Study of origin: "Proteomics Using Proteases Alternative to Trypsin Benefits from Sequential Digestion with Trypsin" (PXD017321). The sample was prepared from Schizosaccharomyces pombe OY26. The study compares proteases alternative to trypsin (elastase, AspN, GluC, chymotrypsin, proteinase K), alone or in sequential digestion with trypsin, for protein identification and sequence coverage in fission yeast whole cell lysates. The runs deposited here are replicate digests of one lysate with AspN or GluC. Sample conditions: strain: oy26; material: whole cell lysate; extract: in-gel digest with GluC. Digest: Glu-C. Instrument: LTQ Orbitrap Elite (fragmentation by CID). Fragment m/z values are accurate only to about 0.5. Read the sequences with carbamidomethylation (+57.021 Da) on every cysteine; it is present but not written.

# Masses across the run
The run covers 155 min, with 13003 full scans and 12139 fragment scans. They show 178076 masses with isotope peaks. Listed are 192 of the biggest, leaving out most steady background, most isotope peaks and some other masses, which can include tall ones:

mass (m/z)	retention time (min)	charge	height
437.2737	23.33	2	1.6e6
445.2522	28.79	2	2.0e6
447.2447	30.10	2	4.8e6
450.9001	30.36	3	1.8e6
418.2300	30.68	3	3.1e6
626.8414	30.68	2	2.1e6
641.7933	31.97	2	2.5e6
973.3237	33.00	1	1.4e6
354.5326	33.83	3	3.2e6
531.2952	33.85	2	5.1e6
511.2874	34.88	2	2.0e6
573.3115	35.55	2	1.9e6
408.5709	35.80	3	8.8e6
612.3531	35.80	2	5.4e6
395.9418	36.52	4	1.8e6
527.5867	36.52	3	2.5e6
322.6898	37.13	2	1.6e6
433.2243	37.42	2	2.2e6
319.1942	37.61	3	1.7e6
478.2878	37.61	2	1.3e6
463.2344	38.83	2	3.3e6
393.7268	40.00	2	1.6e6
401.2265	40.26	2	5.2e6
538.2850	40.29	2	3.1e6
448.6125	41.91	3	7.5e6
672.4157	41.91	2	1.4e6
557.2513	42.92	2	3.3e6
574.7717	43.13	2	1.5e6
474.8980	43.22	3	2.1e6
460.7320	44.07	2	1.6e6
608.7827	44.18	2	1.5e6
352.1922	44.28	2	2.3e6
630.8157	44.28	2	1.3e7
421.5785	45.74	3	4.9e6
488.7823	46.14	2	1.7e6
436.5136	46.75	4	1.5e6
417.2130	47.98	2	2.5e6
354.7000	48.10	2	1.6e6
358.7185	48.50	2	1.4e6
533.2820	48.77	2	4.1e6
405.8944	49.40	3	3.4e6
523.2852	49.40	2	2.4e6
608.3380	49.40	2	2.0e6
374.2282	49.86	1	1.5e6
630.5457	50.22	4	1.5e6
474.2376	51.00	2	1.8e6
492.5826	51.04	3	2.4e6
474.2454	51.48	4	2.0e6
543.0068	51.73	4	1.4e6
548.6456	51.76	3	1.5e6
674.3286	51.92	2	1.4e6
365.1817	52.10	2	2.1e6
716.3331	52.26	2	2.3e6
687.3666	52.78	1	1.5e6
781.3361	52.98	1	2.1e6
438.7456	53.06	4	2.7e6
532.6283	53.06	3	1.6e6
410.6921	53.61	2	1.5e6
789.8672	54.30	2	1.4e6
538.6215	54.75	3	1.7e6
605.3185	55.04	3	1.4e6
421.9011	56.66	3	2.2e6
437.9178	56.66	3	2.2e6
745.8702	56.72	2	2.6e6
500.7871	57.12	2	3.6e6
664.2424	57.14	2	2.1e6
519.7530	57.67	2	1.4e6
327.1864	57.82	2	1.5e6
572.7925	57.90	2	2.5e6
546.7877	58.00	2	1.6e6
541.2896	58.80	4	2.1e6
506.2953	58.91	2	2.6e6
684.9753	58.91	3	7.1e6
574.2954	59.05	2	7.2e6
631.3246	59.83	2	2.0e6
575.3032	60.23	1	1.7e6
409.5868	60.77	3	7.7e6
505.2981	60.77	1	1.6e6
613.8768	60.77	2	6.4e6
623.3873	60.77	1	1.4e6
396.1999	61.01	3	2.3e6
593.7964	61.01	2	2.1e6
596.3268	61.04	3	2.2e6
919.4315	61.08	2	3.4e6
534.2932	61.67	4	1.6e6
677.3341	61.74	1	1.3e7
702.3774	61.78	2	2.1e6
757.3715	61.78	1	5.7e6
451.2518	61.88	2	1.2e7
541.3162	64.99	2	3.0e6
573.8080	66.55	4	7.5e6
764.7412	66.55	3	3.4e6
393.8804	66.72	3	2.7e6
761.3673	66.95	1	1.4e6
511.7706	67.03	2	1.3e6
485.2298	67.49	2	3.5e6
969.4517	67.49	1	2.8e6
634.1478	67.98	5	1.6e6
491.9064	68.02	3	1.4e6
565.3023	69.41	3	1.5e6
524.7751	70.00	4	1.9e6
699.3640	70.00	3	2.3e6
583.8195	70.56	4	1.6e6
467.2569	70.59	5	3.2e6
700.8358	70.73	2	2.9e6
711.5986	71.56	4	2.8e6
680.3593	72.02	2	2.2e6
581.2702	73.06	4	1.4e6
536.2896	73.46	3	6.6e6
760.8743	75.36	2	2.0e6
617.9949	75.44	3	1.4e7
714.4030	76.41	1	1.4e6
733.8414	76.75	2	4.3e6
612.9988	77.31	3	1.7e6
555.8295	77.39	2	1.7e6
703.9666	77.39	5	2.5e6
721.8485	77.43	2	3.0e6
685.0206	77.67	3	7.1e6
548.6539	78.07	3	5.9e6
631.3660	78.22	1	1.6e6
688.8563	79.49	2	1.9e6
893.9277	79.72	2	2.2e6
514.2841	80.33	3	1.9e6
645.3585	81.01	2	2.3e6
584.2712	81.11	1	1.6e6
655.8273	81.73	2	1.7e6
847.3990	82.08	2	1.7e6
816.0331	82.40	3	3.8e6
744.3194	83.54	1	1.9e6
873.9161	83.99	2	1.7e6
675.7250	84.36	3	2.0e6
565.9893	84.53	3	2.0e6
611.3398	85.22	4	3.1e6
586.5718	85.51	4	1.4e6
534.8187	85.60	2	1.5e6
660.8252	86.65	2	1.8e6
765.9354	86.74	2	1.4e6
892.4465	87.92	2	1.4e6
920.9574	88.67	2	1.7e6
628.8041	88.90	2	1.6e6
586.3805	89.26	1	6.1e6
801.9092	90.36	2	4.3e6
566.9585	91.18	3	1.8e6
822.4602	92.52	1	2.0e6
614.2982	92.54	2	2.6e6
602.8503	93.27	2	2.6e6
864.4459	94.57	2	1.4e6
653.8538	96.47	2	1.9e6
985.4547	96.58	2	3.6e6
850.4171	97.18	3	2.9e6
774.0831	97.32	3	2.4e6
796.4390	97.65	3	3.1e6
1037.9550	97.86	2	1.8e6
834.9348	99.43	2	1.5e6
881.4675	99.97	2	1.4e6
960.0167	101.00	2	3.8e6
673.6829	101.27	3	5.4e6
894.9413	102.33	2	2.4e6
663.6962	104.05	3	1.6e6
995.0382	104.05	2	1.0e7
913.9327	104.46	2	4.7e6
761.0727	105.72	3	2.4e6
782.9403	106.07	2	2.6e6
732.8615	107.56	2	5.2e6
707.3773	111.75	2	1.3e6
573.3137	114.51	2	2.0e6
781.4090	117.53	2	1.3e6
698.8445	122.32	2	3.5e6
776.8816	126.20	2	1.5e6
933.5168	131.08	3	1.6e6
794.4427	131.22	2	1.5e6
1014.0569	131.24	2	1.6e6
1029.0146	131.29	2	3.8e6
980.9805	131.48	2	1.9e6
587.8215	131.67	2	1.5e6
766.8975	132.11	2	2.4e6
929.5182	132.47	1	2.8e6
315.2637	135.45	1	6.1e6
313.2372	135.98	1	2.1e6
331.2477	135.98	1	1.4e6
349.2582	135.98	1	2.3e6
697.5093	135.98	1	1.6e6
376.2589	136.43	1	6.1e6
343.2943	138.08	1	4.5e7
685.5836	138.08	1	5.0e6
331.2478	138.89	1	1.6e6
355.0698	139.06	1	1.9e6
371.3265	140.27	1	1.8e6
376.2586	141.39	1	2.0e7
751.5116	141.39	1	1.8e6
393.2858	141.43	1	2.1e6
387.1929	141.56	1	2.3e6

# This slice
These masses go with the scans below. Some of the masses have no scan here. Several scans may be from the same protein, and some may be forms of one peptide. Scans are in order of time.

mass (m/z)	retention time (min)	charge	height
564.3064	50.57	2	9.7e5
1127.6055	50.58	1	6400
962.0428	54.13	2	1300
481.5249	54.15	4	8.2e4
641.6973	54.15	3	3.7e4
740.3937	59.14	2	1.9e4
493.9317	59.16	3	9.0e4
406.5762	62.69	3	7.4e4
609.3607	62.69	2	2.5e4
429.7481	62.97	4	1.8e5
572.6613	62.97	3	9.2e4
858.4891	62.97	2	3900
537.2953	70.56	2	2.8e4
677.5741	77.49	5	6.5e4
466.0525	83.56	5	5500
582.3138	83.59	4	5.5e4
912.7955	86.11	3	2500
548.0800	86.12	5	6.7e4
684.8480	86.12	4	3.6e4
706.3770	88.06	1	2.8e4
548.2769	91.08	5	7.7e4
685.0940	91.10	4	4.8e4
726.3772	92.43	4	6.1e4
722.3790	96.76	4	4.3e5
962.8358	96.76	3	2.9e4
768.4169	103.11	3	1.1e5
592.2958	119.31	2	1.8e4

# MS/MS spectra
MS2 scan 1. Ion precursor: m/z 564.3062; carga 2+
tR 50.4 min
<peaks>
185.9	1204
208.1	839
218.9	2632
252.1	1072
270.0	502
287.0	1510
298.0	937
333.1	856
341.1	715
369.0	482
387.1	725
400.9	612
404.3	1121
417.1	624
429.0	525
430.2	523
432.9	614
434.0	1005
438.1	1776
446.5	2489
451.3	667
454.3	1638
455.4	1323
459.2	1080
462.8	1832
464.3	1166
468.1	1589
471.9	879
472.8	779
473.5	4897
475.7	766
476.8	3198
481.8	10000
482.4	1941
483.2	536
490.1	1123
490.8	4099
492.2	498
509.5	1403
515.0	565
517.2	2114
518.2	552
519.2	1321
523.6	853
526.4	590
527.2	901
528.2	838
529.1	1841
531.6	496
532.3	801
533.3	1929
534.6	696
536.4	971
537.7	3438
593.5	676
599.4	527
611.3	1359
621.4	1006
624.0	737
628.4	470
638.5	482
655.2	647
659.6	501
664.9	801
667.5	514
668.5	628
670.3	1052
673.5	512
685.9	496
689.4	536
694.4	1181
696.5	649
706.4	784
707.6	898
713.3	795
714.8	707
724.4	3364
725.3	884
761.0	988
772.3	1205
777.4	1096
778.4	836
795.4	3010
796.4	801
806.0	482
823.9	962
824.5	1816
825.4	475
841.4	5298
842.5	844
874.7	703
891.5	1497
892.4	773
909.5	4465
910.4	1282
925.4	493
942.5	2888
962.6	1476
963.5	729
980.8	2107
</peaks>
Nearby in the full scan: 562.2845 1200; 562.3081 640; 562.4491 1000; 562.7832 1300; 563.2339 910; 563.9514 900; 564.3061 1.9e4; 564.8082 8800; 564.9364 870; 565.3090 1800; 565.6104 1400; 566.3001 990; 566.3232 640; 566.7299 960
Best match: GQTPKVIANAE 99%
Protein: Iron-sulfur cluster biogenesis chaperone, mitochondrial (ssc1, P22774)
What each peak is: y8 841.4 | b9 909.5 | b10^2 490.8 | b7 724.4 | b8 795.4 | y9 942.5 | y2 218.9 | y5 517.2 | b3 287.0 | b9-H2O 891.5 | b6 611.3 | b9+i 910.4 | b2 185.9 | y4 404.3 | b8-H2O 777.4 | b7+i 725.3 | y9^2 471.9 | y3 333.1 | y8+i 842.5 | b8+i 796.4 | b7-H2O 706.4 | y4-NH3 387.1 | y5+i 518.2 | y9-NH3 925.4

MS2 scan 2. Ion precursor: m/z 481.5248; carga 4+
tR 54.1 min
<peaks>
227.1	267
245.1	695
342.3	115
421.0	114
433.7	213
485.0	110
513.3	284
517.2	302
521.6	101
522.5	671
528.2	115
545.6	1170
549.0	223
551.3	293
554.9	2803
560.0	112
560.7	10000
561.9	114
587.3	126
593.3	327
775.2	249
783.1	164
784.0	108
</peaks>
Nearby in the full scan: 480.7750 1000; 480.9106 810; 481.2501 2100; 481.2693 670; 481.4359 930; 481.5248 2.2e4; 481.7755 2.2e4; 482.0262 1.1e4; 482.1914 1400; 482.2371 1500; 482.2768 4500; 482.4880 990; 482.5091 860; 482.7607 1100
Best match: GERLVGVSAKRQAVINPE 90%
Protein: Iron-sulfur cluster biogenesis chaperone, mitochondrial (ssc1, P22774)
What each peak is: b16^3 560.7 | y2 245.1 | b15^3 522.5 | y2-H2O 227.1

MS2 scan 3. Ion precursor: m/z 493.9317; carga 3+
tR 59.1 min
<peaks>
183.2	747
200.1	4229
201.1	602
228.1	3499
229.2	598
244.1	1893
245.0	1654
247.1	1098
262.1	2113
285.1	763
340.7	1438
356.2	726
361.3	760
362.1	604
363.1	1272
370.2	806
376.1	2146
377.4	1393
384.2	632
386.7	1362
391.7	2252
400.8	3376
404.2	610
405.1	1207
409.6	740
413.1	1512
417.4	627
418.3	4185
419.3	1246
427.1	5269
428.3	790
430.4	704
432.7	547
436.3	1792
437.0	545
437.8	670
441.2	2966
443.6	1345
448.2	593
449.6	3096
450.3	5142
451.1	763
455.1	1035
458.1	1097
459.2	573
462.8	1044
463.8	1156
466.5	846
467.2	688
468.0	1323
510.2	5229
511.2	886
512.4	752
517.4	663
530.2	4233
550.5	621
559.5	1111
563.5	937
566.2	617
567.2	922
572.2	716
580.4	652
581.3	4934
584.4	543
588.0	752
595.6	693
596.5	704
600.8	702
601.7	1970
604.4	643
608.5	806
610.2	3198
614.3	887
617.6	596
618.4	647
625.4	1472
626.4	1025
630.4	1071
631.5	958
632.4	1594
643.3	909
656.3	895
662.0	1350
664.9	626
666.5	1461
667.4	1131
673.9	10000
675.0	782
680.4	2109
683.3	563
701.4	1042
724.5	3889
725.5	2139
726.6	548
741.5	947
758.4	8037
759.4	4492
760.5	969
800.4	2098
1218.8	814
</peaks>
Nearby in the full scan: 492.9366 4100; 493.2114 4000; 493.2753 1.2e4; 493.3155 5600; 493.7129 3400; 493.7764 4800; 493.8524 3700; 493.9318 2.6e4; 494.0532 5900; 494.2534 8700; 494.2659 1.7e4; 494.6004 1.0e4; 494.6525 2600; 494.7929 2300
Best match: GTRTTPSVVAFTKD 99%
Protein: Iron-sulfur cluster biogenesis chaperone, mitochondrial (ssc1, P22774)
What each peak is: b13^2 673.9 | y4 510.2 | b9^2 450.3 | y5 581.3 | b8^2 400.8 | b12^2 610.2 | b8-H2O^2 391.7 | y2 262.1 | y6 680.4 | b8 800.4 | y6^2 340.7 | y3 363.1 | b11^2 559.5 | b7 701.4 | b6 614.3 | y4+i 511.2 | b12 1218.8 | b5 517.4 | b13-H2O^2 664.9

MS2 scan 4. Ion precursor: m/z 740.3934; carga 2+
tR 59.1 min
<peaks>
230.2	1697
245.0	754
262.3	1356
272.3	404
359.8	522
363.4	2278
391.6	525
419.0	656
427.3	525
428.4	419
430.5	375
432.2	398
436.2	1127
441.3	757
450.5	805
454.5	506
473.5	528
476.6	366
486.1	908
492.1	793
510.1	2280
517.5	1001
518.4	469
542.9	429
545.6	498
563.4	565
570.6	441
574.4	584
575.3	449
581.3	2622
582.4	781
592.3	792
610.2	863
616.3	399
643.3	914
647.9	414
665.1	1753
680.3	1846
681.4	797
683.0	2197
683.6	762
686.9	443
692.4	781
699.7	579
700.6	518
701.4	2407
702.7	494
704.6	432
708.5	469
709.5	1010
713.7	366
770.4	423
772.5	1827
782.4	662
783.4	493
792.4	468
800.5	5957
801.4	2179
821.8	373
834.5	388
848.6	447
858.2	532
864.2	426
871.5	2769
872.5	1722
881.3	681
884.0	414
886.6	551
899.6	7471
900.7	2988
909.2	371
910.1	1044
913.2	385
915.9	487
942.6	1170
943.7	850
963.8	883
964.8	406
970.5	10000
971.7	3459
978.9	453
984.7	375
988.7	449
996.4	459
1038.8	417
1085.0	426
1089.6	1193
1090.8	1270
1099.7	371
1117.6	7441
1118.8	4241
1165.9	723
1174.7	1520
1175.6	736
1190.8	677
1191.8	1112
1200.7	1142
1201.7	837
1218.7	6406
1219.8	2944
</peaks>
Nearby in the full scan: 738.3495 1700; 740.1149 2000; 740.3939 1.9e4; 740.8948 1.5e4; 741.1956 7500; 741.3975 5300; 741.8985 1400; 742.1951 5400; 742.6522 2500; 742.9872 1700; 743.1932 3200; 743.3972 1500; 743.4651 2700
Same neutral mass as scan 3, at another charge and at about the same time. Recurring here: that scan's b7, b8, b9^2, b12, y2, y3, y5 and y6.
Best match: GTRTTPSVVAFTKD 99%
Protein: Iron-sulfur cluster biogenesis chaperone, mitochondrial (ssc1, P22774)
What each peak is: b10 970.5 | b9 899.6 | b11 1117.6 | b12 1218.7 | b8 800.5 | b10+i 971.7 | b9+i 900.7 | b12+i 1219.8 | a9 871.5 | y5 581.3 | b7 701.4 | y3 363.4 | b8+i 801.4 | y6 680.3 | a8 772.5 | y2 262.3 | a11 1089.6 | a10 942.6 | b12-H2O 1200.7 | b5 517.5 | b9^2 450.5 | y6+i 681.4 | y5+i 582.4 | b8-H2O 782.4 | b5+i 518.4 | y8-H2O 848.6 | b11-H2O 1099.7

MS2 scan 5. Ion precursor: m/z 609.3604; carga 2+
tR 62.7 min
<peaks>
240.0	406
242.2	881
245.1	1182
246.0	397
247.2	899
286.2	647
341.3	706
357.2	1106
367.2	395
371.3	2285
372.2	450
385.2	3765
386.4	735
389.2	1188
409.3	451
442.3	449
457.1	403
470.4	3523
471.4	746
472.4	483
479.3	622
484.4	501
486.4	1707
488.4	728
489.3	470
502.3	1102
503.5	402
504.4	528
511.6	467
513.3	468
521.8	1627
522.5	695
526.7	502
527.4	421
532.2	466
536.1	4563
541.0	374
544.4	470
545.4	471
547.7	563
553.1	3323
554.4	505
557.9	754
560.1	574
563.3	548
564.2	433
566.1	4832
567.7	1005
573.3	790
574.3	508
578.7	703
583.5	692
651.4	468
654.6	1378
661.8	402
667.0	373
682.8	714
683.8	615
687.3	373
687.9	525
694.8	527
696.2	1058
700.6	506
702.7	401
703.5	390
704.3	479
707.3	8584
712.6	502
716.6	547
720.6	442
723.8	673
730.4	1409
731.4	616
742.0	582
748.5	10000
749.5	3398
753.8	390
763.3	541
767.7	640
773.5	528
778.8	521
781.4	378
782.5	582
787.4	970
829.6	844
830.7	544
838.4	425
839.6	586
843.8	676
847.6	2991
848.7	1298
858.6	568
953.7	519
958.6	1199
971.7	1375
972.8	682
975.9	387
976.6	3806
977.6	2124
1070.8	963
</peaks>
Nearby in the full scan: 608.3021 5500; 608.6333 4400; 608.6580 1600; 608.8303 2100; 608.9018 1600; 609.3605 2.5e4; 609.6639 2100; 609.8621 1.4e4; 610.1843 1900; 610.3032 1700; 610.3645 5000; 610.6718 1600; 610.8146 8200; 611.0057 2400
Best match: IKEVPYKIVE 99%
Protein: Iron-sulfur cluster biogenesis chaperone, mitochondrial (ssc1, P22774)
What each peak is: y6 748.5 | b9^2 536.1 | y8 976.6 | b4 470.4 | y6+i 749.5 | y9^2 553.1 | y7 847.6 | b3 371.3 | y8+i 977.6 | b8^2 486.4 | b6 730.4 | b8 971.7 | y7+i 848.7 | y8-H2O 958.6 | b9 1070.8 | y2 247.2 | b2 242.2 | y7-H2O 829.6 | y4 488.4 | b8+i 972.8 | b7 858.6 | y7-H2O+i 830.7 | b8-H2O 953.7 | b6-H2O 712.6 | y5 651.4 | b3+i 372.2

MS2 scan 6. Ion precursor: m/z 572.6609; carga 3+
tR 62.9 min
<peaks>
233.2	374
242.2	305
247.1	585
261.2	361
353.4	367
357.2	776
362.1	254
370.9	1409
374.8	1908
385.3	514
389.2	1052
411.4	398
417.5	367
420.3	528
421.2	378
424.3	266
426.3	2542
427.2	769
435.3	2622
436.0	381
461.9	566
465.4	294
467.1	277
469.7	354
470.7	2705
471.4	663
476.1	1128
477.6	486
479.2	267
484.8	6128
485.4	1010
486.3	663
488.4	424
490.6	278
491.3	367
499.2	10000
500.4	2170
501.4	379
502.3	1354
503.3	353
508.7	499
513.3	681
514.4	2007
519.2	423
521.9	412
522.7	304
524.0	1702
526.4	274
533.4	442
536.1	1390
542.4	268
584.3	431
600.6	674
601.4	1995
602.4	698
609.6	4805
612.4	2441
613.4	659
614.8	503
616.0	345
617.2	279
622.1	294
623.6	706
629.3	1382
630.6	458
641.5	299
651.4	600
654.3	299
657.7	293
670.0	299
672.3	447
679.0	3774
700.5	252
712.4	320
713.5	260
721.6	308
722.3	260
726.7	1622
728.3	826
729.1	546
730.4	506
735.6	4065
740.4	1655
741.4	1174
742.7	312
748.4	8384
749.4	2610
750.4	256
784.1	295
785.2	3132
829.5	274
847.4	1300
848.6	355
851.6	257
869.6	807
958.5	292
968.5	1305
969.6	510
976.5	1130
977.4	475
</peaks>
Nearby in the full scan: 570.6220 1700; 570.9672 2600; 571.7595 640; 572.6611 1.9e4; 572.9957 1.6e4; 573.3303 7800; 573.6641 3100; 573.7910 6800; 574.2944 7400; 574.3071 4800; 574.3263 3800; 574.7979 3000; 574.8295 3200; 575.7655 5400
Against scan 5, this peptide measures about 498.25 Da heavier. Shared peaks include that scan's y2, y4, y5, y6, y7 and y8. Moved by the same mass, divided by the ion's charge: that scan's b2 to 740.4 (b6 here), b4 to 968.5 (b8 here), b8^2 to 735.6 (b12^2 here), b9^2 to 785.2 (b13^2 here).
Best match: VQRDIKEVPYKIVE 99%
Protein: Iron-sulfur cluster biogenesis chaperone, mitochondrial (ssc1, P22774)
What each peak is: b4 499.2 | y6 748.4 | b8^2 484.8 | y10^2 609.6 | b12^2 735.6 | b11^2 679.0 | b13^2 785.2 | b7^2 435.3 | y6+i 749.4 | b7-H2O^2 426.3 | b5 612.4 | b4+i 500.4 | y6^2 374.8 | b6 740.4 | b6^2 370.9 | b8 968.5 | y7 847.4 | y8 976.5 | b5+i 613.4 | y5 651.4 | y2 247.1 | b8+i 969.6 | y8+i 977.4 | y4 488.4 | y7+i 848.6 | y7^2 424.3

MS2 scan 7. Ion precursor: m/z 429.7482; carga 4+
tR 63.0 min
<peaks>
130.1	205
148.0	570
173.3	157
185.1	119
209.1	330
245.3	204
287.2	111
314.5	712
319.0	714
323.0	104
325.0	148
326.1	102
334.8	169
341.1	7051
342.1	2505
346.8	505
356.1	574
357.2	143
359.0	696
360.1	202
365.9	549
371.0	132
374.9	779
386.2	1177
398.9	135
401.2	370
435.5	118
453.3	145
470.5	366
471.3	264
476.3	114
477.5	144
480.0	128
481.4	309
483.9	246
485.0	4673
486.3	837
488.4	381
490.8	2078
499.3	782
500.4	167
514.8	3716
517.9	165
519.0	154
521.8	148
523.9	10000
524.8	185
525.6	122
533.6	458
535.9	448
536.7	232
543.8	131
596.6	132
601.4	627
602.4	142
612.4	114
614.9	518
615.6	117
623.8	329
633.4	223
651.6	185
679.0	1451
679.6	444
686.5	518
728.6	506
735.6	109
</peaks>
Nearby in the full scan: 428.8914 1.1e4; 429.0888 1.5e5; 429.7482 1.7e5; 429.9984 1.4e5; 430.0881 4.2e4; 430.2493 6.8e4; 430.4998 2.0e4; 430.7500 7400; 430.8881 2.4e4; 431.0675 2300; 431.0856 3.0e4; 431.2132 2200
Same neutral mass as scan 6, at another charge and at about the same time. Shared peaks include scan 6's b4, b8^2, b11^2 and y4.
Best match: VQRDIKEVPYKIVE 99%
Protein: Iron-sulfur cluster biogenesis chaperone, mitochondrial (ssc1, P22774)
What each peak is: b13^3 523.9 | b8^2 485.0 | b12^3 490.8 | b11^2 679.0 | b4 499.3 | y1 148.0 | b10^2 614.9 | y4 488.4 | y5-H2O 633.4 | y1-H2O 130.1 | b4+i 500.4

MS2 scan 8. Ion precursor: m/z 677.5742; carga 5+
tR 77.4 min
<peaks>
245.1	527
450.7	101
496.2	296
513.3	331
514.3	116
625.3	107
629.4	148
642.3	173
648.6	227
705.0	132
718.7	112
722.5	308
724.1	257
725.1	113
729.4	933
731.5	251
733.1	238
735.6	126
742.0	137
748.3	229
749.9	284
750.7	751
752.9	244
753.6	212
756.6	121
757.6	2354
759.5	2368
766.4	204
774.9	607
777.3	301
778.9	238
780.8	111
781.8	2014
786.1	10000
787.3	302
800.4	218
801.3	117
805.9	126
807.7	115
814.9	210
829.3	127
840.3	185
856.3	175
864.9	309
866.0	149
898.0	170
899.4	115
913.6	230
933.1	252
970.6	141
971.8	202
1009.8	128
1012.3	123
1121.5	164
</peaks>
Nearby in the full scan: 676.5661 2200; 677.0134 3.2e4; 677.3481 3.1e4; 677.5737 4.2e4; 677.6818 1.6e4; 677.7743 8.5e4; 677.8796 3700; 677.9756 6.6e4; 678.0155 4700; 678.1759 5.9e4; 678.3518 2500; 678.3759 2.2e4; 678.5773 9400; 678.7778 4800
Best match: GTRTTPSVVAFTKDGERLVGVSAKRQAVINPE 90%
Protein: Iron-sulfur cluster biogenesis chaperone, mitochondrial (ssc1, P22774)
What each peak is: y2 245.1 | b14^2 731.5 | b8 800.4 | b8+i 801.3

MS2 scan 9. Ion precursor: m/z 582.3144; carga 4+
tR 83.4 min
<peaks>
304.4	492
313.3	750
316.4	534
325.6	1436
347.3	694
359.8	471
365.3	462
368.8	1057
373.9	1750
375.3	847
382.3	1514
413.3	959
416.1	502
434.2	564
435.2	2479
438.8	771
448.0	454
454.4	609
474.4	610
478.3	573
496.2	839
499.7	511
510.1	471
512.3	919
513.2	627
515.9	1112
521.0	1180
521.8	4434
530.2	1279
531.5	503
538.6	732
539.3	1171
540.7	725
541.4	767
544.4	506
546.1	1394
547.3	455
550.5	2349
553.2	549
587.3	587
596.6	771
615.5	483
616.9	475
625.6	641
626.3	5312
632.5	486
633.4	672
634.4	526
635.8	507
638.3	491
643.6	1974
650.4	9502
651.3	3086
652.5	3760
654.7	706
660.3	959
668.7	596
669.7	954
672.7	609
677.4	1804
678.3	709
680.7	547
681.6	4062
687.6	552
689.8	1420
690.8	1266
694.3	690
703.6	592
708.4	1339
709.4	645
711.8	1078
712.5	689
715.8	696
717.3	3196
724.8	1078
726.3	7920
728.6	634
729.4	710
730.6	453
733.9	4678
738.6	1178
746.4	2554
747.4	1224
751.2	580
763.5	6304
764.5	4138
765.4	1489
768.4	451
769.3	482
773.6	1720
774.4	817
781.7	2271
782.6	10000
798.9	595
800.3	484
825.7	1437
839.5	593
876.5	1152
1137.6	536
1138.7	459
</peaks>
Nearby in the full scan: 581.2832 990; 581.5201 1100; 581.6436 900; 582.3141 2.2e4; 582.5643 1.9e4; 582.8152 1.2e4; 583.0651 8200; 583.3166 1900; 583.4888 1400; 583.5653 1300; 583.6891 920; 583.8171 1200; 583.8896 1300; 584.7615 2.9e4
Best match: ARGKTYSPSQIGGFILSKMRE 99%
Protein: Iron-sulfur cluster biogenesis chaperone, mitochondrial (ssc1, P22774)
What each peak is: y5 650.4 | b14^2 726.3 | y6 763.5 | y11^2 626.3 | y13^2 733.9 | y14^3 521.8 | y18^3 681.6 | b13^2 652.5 | y5+i 651.3 | y3 435.2 | b13-H2O^2 643.6 | b6 677.4 | y6^2 382.3 | y15^2 825.7 | y12^2 689.8 | b10^2 539.3 | y7 876.5 | b4 413.3 | y8^2 512.3 | b6+i 678.3 | y10 1137.6 | y2 304.4 | y10+i 1138.7

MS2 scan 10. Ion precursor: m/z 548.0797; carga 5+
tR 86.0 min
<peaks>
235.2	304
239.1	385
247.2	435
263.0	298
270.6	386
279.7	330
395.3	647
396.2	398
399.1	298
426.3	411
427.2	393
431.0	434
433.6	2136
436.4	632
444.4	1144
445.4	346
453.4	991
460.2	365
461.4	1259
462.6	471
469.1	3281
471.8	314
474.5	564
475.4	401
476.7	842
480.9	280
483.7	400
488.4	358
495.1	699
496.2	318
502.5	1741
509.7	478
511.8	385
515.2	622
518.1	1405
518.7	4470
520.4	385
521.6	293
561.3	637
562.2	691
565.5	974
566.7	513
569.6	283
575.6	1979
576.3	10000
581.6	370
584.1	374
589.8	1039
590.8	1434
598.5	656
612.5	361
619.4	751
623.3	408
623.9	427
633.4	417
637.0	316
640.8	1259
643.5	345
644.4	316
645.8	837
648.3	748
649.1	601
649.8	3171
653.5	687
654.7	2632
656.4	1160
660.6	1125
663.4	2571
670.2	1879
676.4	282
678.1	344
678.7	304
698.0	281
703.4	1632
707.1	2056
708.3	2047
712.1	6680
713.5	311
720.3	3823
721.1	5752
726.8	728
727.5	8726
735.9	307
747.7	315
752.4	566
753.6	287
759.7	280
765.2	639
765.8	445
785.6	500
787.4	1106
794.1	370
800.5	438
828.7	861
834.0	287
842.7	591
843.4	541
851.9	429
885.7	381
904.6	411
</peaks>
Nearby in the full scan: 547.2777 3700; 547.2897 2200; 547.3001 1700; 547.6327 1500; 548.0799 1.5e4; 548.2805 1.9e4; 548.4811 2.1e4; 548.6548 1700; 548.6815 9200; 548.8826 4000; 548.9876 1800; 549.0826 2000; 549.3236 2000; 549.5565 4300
Best match: VRSTNGDTHLGGEDFDVALVRHIVE 99%
Protein: Iron-sulfur cluster biogenesis chaperone, mitochondrial (ssc1, P22774)
What each peak is: y10^2 576.3 | y20^3 727.5 | b14^2 720.3 | y8^2 469.1 | y11^2 649.8 | y12^2 707.1 | b4 444.4 | y15^2 828.7 | y6 752.4 | y2 247.2 | b4+i 445.4 | y6+i 753.6

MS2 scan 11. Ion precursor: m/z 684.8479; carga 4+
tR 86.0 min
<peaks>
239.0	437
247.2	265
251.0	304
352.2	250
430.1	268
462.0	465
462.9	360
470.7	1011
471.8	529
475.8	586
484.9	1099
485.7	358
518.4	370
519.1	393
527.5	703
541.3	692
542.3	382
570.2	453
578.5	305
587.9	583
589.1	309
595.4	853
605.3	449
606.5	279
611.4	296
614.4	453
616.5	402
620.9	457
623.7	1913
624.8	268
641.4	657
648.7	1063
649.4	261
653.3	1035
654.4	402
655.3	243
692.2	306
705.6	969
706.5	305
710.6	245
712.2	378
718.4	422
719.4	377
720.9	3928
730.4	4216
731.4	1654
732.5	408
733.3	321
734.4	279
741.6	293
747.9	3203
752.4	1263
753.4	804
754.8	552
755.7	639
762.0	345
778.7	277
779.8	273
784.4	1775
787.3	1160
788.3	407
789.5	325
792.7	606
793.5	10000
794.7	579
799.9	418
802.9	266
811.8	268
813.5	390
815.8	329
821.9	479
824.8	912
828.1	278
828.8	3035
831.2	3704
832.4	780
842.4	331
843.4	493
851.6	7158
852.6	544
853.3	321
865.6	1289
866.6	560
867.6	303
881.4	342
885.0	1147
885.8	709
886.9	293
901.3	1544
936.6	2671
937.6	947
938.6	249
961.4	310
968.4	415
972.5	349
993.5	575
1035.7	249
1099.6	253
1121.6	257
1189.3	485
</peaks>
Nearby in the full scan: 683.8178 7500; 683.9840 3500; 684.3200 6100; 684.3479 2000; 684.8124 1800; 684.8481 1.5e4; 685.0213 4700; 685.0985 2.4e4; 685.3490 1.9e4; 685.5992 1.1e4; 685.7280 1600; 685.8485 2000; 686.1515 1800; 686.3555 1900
Same neutral mass as scan 10, at another charge and at about the same time. The peaks in common include scan 10's y2, y6 and y15^2.
Best match: VRSTNGDTHLGGEDFDVALVRHIVE 99%
Protein: Iron-sulfur cluster biogenesis chaperone, mitochondrial (ssc1, P22774)
What each peak is: b22^3 or b15^2 793.5 | b16^2 851.6 | b7 730.4 | b23^3 or b8 831.2 | b21^3 747.9 | y15^2 828.8 | y8 or b18^2 936.6 | b7+i 731.4 | b17^2 901.3 | y7 865.6 | y6 752.4 | y16^2 885.0 | b9^2 484.9 | y5 653.3 | y6+i 753.4 | y7+i 866.6 | y14^2 799.9 | b9 968.4 | y5+i 654.4 | y2 247.2 | y9 1035.7

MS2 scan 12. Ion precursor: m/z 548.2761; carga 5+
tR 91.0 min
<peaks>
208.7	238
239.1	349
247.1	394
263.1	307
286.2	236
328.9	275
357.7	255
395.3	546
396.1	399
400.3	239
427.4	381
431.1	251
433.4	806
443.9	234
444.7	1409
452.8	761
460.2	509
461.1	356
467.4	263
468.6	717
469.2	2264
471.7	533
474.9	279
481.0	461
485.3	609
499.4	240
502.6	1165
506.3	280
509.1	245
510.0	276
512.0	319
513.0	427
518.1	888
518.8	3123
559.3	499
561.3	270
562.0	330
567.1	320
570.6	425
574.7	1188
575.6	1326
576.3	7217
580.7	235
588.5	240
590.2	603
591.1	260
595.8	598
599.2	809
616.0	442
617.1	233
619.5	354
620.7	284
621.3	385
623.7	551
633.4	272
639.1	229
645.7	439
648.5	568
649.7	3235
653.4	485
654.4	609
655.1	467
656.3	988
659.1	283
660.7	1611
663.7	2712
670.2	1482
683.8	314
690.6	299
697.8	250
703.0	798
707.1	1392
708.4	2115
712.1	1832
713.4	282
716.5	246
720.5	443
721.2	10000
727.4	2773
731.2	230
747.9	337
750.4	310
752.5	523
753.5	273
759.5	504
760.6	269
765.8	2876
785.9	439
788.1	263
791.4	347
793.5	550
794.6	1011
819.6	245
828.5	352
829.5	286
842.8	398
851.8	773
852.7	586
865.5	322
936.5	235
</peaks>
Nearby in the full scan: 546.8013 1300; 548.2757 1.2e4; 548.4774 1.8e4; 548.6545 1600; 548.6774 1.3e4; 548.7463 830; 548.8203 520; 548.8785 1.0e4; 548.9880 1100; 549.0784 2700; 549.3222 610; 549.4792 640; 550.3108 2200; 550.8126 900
Compared with scan 11, this peptide measures about 0.98 Da heavier. Recurring here: scan 11's y2, y5, y6 and y7.
Best match: VRSTN(+0.98)GDTHLGGEDFDVALVRHIVE 95%
Protein: Iron-sulfur cluster biogenesis chaperone, mitochondrial (ssc1, P22774)
What each peak is: b14^2 721.2 | y11^2 649.7 | y9^2 518.8 | y21^3 765.8 | y20^3 727.4 | b13^2 663.7 | y19^3 708.4 | y12^2 707.1 | b15^2 794.6 | b6-NH3 or b12^2 599.2 | y7^2 433.4 | y6 752.5 | b5 559.3 | y5 653.4 | y2 247.1 | y7 865.5 | y6+i 753.5 | y8 936.5

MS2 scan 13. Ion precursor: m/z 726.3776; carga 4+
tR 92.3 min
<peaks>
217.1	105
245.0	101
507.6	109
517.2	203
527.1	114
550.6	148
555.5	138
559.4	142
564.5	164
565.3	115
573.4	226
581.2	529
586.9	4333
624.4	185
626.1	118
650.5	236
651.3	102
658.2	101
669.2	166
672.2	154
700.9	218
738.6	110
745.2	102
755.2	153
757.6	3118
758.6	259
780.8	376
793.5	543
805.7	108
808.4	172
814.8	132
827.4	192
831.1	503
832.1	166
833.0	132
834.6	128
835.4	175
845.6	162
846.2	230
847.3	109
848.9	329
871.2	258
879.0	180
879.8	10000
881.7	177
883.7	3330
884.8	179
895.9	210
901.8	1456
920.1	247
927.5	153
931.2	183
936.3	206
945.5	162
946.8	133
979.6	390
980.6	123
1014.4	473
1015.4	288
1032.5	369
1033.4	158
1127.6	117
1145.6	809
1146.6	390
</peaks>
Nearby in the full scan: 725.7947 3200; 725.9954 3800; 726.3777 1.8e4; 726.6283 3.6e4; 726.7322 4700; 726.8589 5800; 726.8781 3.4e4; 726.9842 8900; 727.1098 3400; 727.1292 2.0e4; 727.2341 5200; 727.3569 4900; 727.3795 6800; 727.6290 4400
Best match: LSSLSKTDISLPFITADATGPKHINM(+15.99)E 98%
Protein: Iron-sulfur cluster biogenesis chaperone, mitochondrial (ssc1, P22774)
What each peak is: y16^2 879.8 | y16^3 586.9 | y14^2 757.6 | y25^3 901.8 | b11 1145.6 | b15-H2O^2 793.5 | y15^2 831.1 | b10-H2O 1014.4 | y18^2 979.6 | b11+i 1146.6 | b10 1032.5 | b10-H2O+i 1015.4 | y12^2 650.5 | b11^2 573.4 | y13^2 700.9 | y17^2 936.3 | b10+i 1033.4

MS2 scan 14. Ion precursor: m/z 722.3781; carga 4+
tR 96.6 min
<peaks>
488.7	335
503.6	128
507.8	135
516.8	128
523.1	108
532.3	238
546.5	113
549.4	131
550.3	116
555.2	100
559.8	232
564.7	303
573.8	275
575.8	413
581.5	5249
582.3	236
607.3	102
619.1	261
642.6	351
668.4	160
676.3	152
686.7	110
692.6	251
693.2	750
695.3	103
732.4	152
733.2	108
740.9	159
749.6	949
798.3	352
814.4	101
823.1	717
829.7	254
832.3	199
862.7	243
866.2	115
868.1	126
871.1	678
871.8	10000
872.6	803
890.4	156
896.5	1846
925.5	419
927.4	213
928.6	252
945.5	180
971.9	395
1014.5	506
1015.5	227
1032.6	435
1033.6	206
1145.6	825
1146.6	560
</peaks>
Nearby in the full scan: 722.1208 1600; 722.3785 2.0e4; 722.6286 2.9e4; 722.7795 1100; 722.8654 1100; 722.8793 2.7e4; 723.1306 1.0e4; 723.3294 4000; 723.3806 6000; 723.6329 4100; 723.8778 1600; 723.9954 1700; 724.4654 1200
Compared with scan 13, the neutral mass is about 16.00 Da lighter. Recurring here: scan 13's b10 and b11. Moved by the same mass, divided by the ion's charge: that scan's y14^2 to 749.6, y15^2 to 823.1, y16^2 to 871.8, y16^3 to 581.5, y25^3 to 896.5.
Best match: LSSLSKTDISLPFITADATGPKHINME 99%
Protein: Iron-sulfur cluster biogenesis chaperone, mitochondrial (ssc1, P22774)
What each peak is: y16^2 871.8 | y16^3 581.5 | y25^3 896.5 | y14^2 749.6 | b11 1145.6 | y15^2 823.1 | b11+i 1146.6 | b10-H2O 1014.5 | b10 1032.6 | y8 925.5 | b10+i 1033.6

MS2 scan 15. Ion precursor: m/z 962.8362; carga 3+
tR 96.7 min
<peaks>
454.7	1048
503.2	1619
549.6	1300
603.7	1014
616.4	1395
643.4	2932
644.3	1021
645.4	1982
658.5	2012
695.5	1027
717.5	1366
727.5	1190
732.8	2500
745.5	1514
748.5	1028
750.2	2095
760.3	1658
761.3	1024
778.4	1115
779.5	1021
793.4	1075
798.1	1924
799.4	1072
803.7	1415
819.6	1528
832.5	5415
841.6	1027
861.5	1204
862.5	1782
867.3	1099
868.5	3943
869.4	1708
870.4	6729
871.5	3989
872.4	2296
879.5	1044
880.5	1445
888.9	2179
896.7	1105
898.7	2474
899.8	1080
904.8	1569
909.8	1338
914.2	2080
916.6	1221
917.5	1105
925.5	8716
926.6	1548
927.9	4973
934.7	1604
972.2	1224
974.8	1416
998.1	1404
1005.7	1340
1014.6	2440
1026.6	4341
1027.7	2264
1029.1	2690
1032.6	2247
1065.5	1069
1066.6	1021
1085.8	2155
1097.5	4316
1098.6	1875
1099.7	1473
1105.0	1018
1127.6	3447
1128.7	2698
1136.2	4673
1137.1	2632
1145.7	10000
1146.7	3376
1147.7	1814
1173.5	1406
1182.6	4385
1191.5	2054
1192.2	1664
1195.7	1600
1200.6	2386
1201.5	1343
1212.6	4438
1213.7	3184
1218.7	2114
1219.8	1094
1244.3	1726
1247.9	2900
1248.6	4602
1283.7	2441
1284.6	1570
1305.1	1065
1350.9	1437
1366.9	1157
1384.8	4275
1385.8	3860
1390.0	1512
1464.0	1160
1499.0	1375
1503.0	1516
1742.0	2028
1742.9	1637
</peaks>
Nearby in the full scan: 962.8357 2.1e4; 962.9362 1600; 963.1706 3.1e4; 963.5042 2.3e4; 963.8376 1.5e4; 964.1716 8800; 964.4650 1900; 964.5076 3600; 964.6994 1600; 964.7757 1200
The same neutral mass as scan 14, in a different charge state and at about the same time. Recurring here: that scan's b10, b11 and y8.
Best match: LSSLSKTDISLPFITADATGPKHINME 99%
Protein: Iron-sulfur cluster biogenesis chaperone, mitochondrial (ssc1, P22774)
What each peak is: b11 1145.7 | y8 925.5 | b25^3 870.4 | b8 832.5 | y17^2 927.9 | y21^2 1136.2 | y11 1212.6 | y9 1026.6 | y10 1097.5 | y13 1384.8 | y7 868.5 | y13+i 1385.8 | b11+i 1146.7 | y11+i 1213.7 | y5 643.4 | b24^2 1247.9 | y12 1283.7 | y9+i 1027.7 | b10 1032.6 | y20^2 1085.8 | y16 1742.0 | y10+i 1098.6 | y7+i 869.4 | y16+i 1742.9 | y11-NH3 1195.7 | y12+i 1284.6 | y8+i 926.6 | b14 1503.0 | b6 616.4 | b7 717.5 | b25^2 1305.1 | b13^2 695.5 | y5+i 644.3

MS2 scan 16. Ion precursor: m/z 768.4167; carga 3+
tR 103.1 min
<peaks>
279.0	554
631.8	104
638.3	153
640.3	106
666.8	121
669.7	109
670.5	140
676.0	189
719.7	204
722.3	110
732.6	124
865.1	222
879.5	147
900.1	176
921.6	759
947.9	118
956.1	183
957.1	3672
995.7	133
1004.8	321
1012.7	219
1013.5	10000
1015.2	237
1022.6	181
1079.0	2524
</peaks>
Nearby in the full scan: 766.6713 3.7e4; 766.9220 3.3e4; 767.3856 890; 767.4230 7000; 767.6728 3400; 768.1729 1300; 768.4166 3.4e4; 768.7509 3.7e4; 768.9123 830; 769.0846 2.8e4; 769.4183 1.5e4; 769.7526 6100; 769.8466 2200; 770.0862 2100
Best match: KVKGPVIGIDLGTTTSCLAIME 60%
Protein: Iron-sulfur cluster biogenesis chaperone, mitochondrial (ssc1, P22774), if the peptide is right
What each peak is: b20^2 1013.5 | b21^2 or y21-H2O^2 1079.0 | y2 279.0 | b21^3 719.7

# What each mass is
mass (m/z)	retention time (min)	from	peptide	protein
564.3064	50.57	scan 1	GQTPKVIANAE	ssc1
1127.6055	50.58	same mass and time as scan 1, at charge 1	GQTPKVIANAE	ssc1
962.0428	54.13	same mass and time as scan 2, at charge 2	GERLVGVSAKRQAVINPE	ssc1
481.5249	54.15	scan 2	GERLVGVSAKRQAVINPE	ssc1
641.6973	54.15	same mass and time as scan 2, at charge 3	GERLVGVSAKRQAVINPE	ssc1
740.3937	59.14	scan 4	GTRTTPSVVAFTKD	ssc1
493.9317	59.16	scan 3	GTRTTPSVVAFTKD	ssc1
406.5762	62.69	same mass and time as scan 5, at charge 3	IKEVPYKIVE	ssc1
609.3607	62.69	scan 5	IKEVPYKIVE	ssc1
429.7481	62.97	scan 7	VQRDIKEVPYKIVE	ssc1
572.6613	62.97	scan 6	VQRDIKEVPYKIVE	ssc1
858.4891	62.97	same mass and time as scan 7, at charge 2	VQRDIKEVPYKIVE	ssc1
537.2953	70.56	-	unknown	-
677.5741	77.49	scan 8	GTRTTPSVVAFTKDGERLVGVSAKRQAVINPE	ssc1
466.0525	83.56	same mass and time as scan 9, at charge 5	ARGKTYSPSQIGGFILSKMRE	ssc1
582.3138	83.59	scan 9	ARGKTYSPSQIGGFILSKMRE	ssc1
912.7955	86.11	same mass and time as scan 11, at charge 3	VRSTNGDTHLGGEDFDVALVRHIVE	ssc1
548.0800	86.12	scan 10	VRSTNGDTHLGGEDFDVALVRHIVE	ssc1
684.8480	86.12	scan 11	VRSTNGDTHLGGEDFDVALVRHIVE	ssc1
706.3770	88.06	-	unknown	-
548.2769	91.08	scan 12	VRSTN(+0.98)GDTHLGGEDFDVALVRHIVE	ssc1
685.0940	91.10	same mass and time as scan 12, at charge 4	VRSTN(+0.98)GDTHLGGEDFDVALVRHIVE	ssc1
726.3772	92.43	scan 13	LSSLSKTDISLPFITADATGPKHINM(+15.99)E	ssc1
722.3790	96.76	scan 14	LSSLSKTDISLPFITADATGPKHINME	ssc1
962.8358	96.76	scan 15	LSSLSKTDISLPFITADATGPKHINME	ssc1
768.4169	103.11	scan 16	KVKGPVIGIDLGTTTSCLAIME (uncertain)	ssc1, if the peptide is right
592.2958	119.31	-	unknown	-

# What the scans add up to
- Scans 1, 2, 3, 4, 5, 6, 7, 8, 9, 10, 11, 12, 13, 14 and 15: 9 peptides of Iron-sulfur cluster biogenesis chaperone, mitochondrial (ssc1, P22774). These scans cover residues 69-111, 130-143, 153-173, 261-285 and 316-342 of its 674 residues. Scan 16 may belong here too.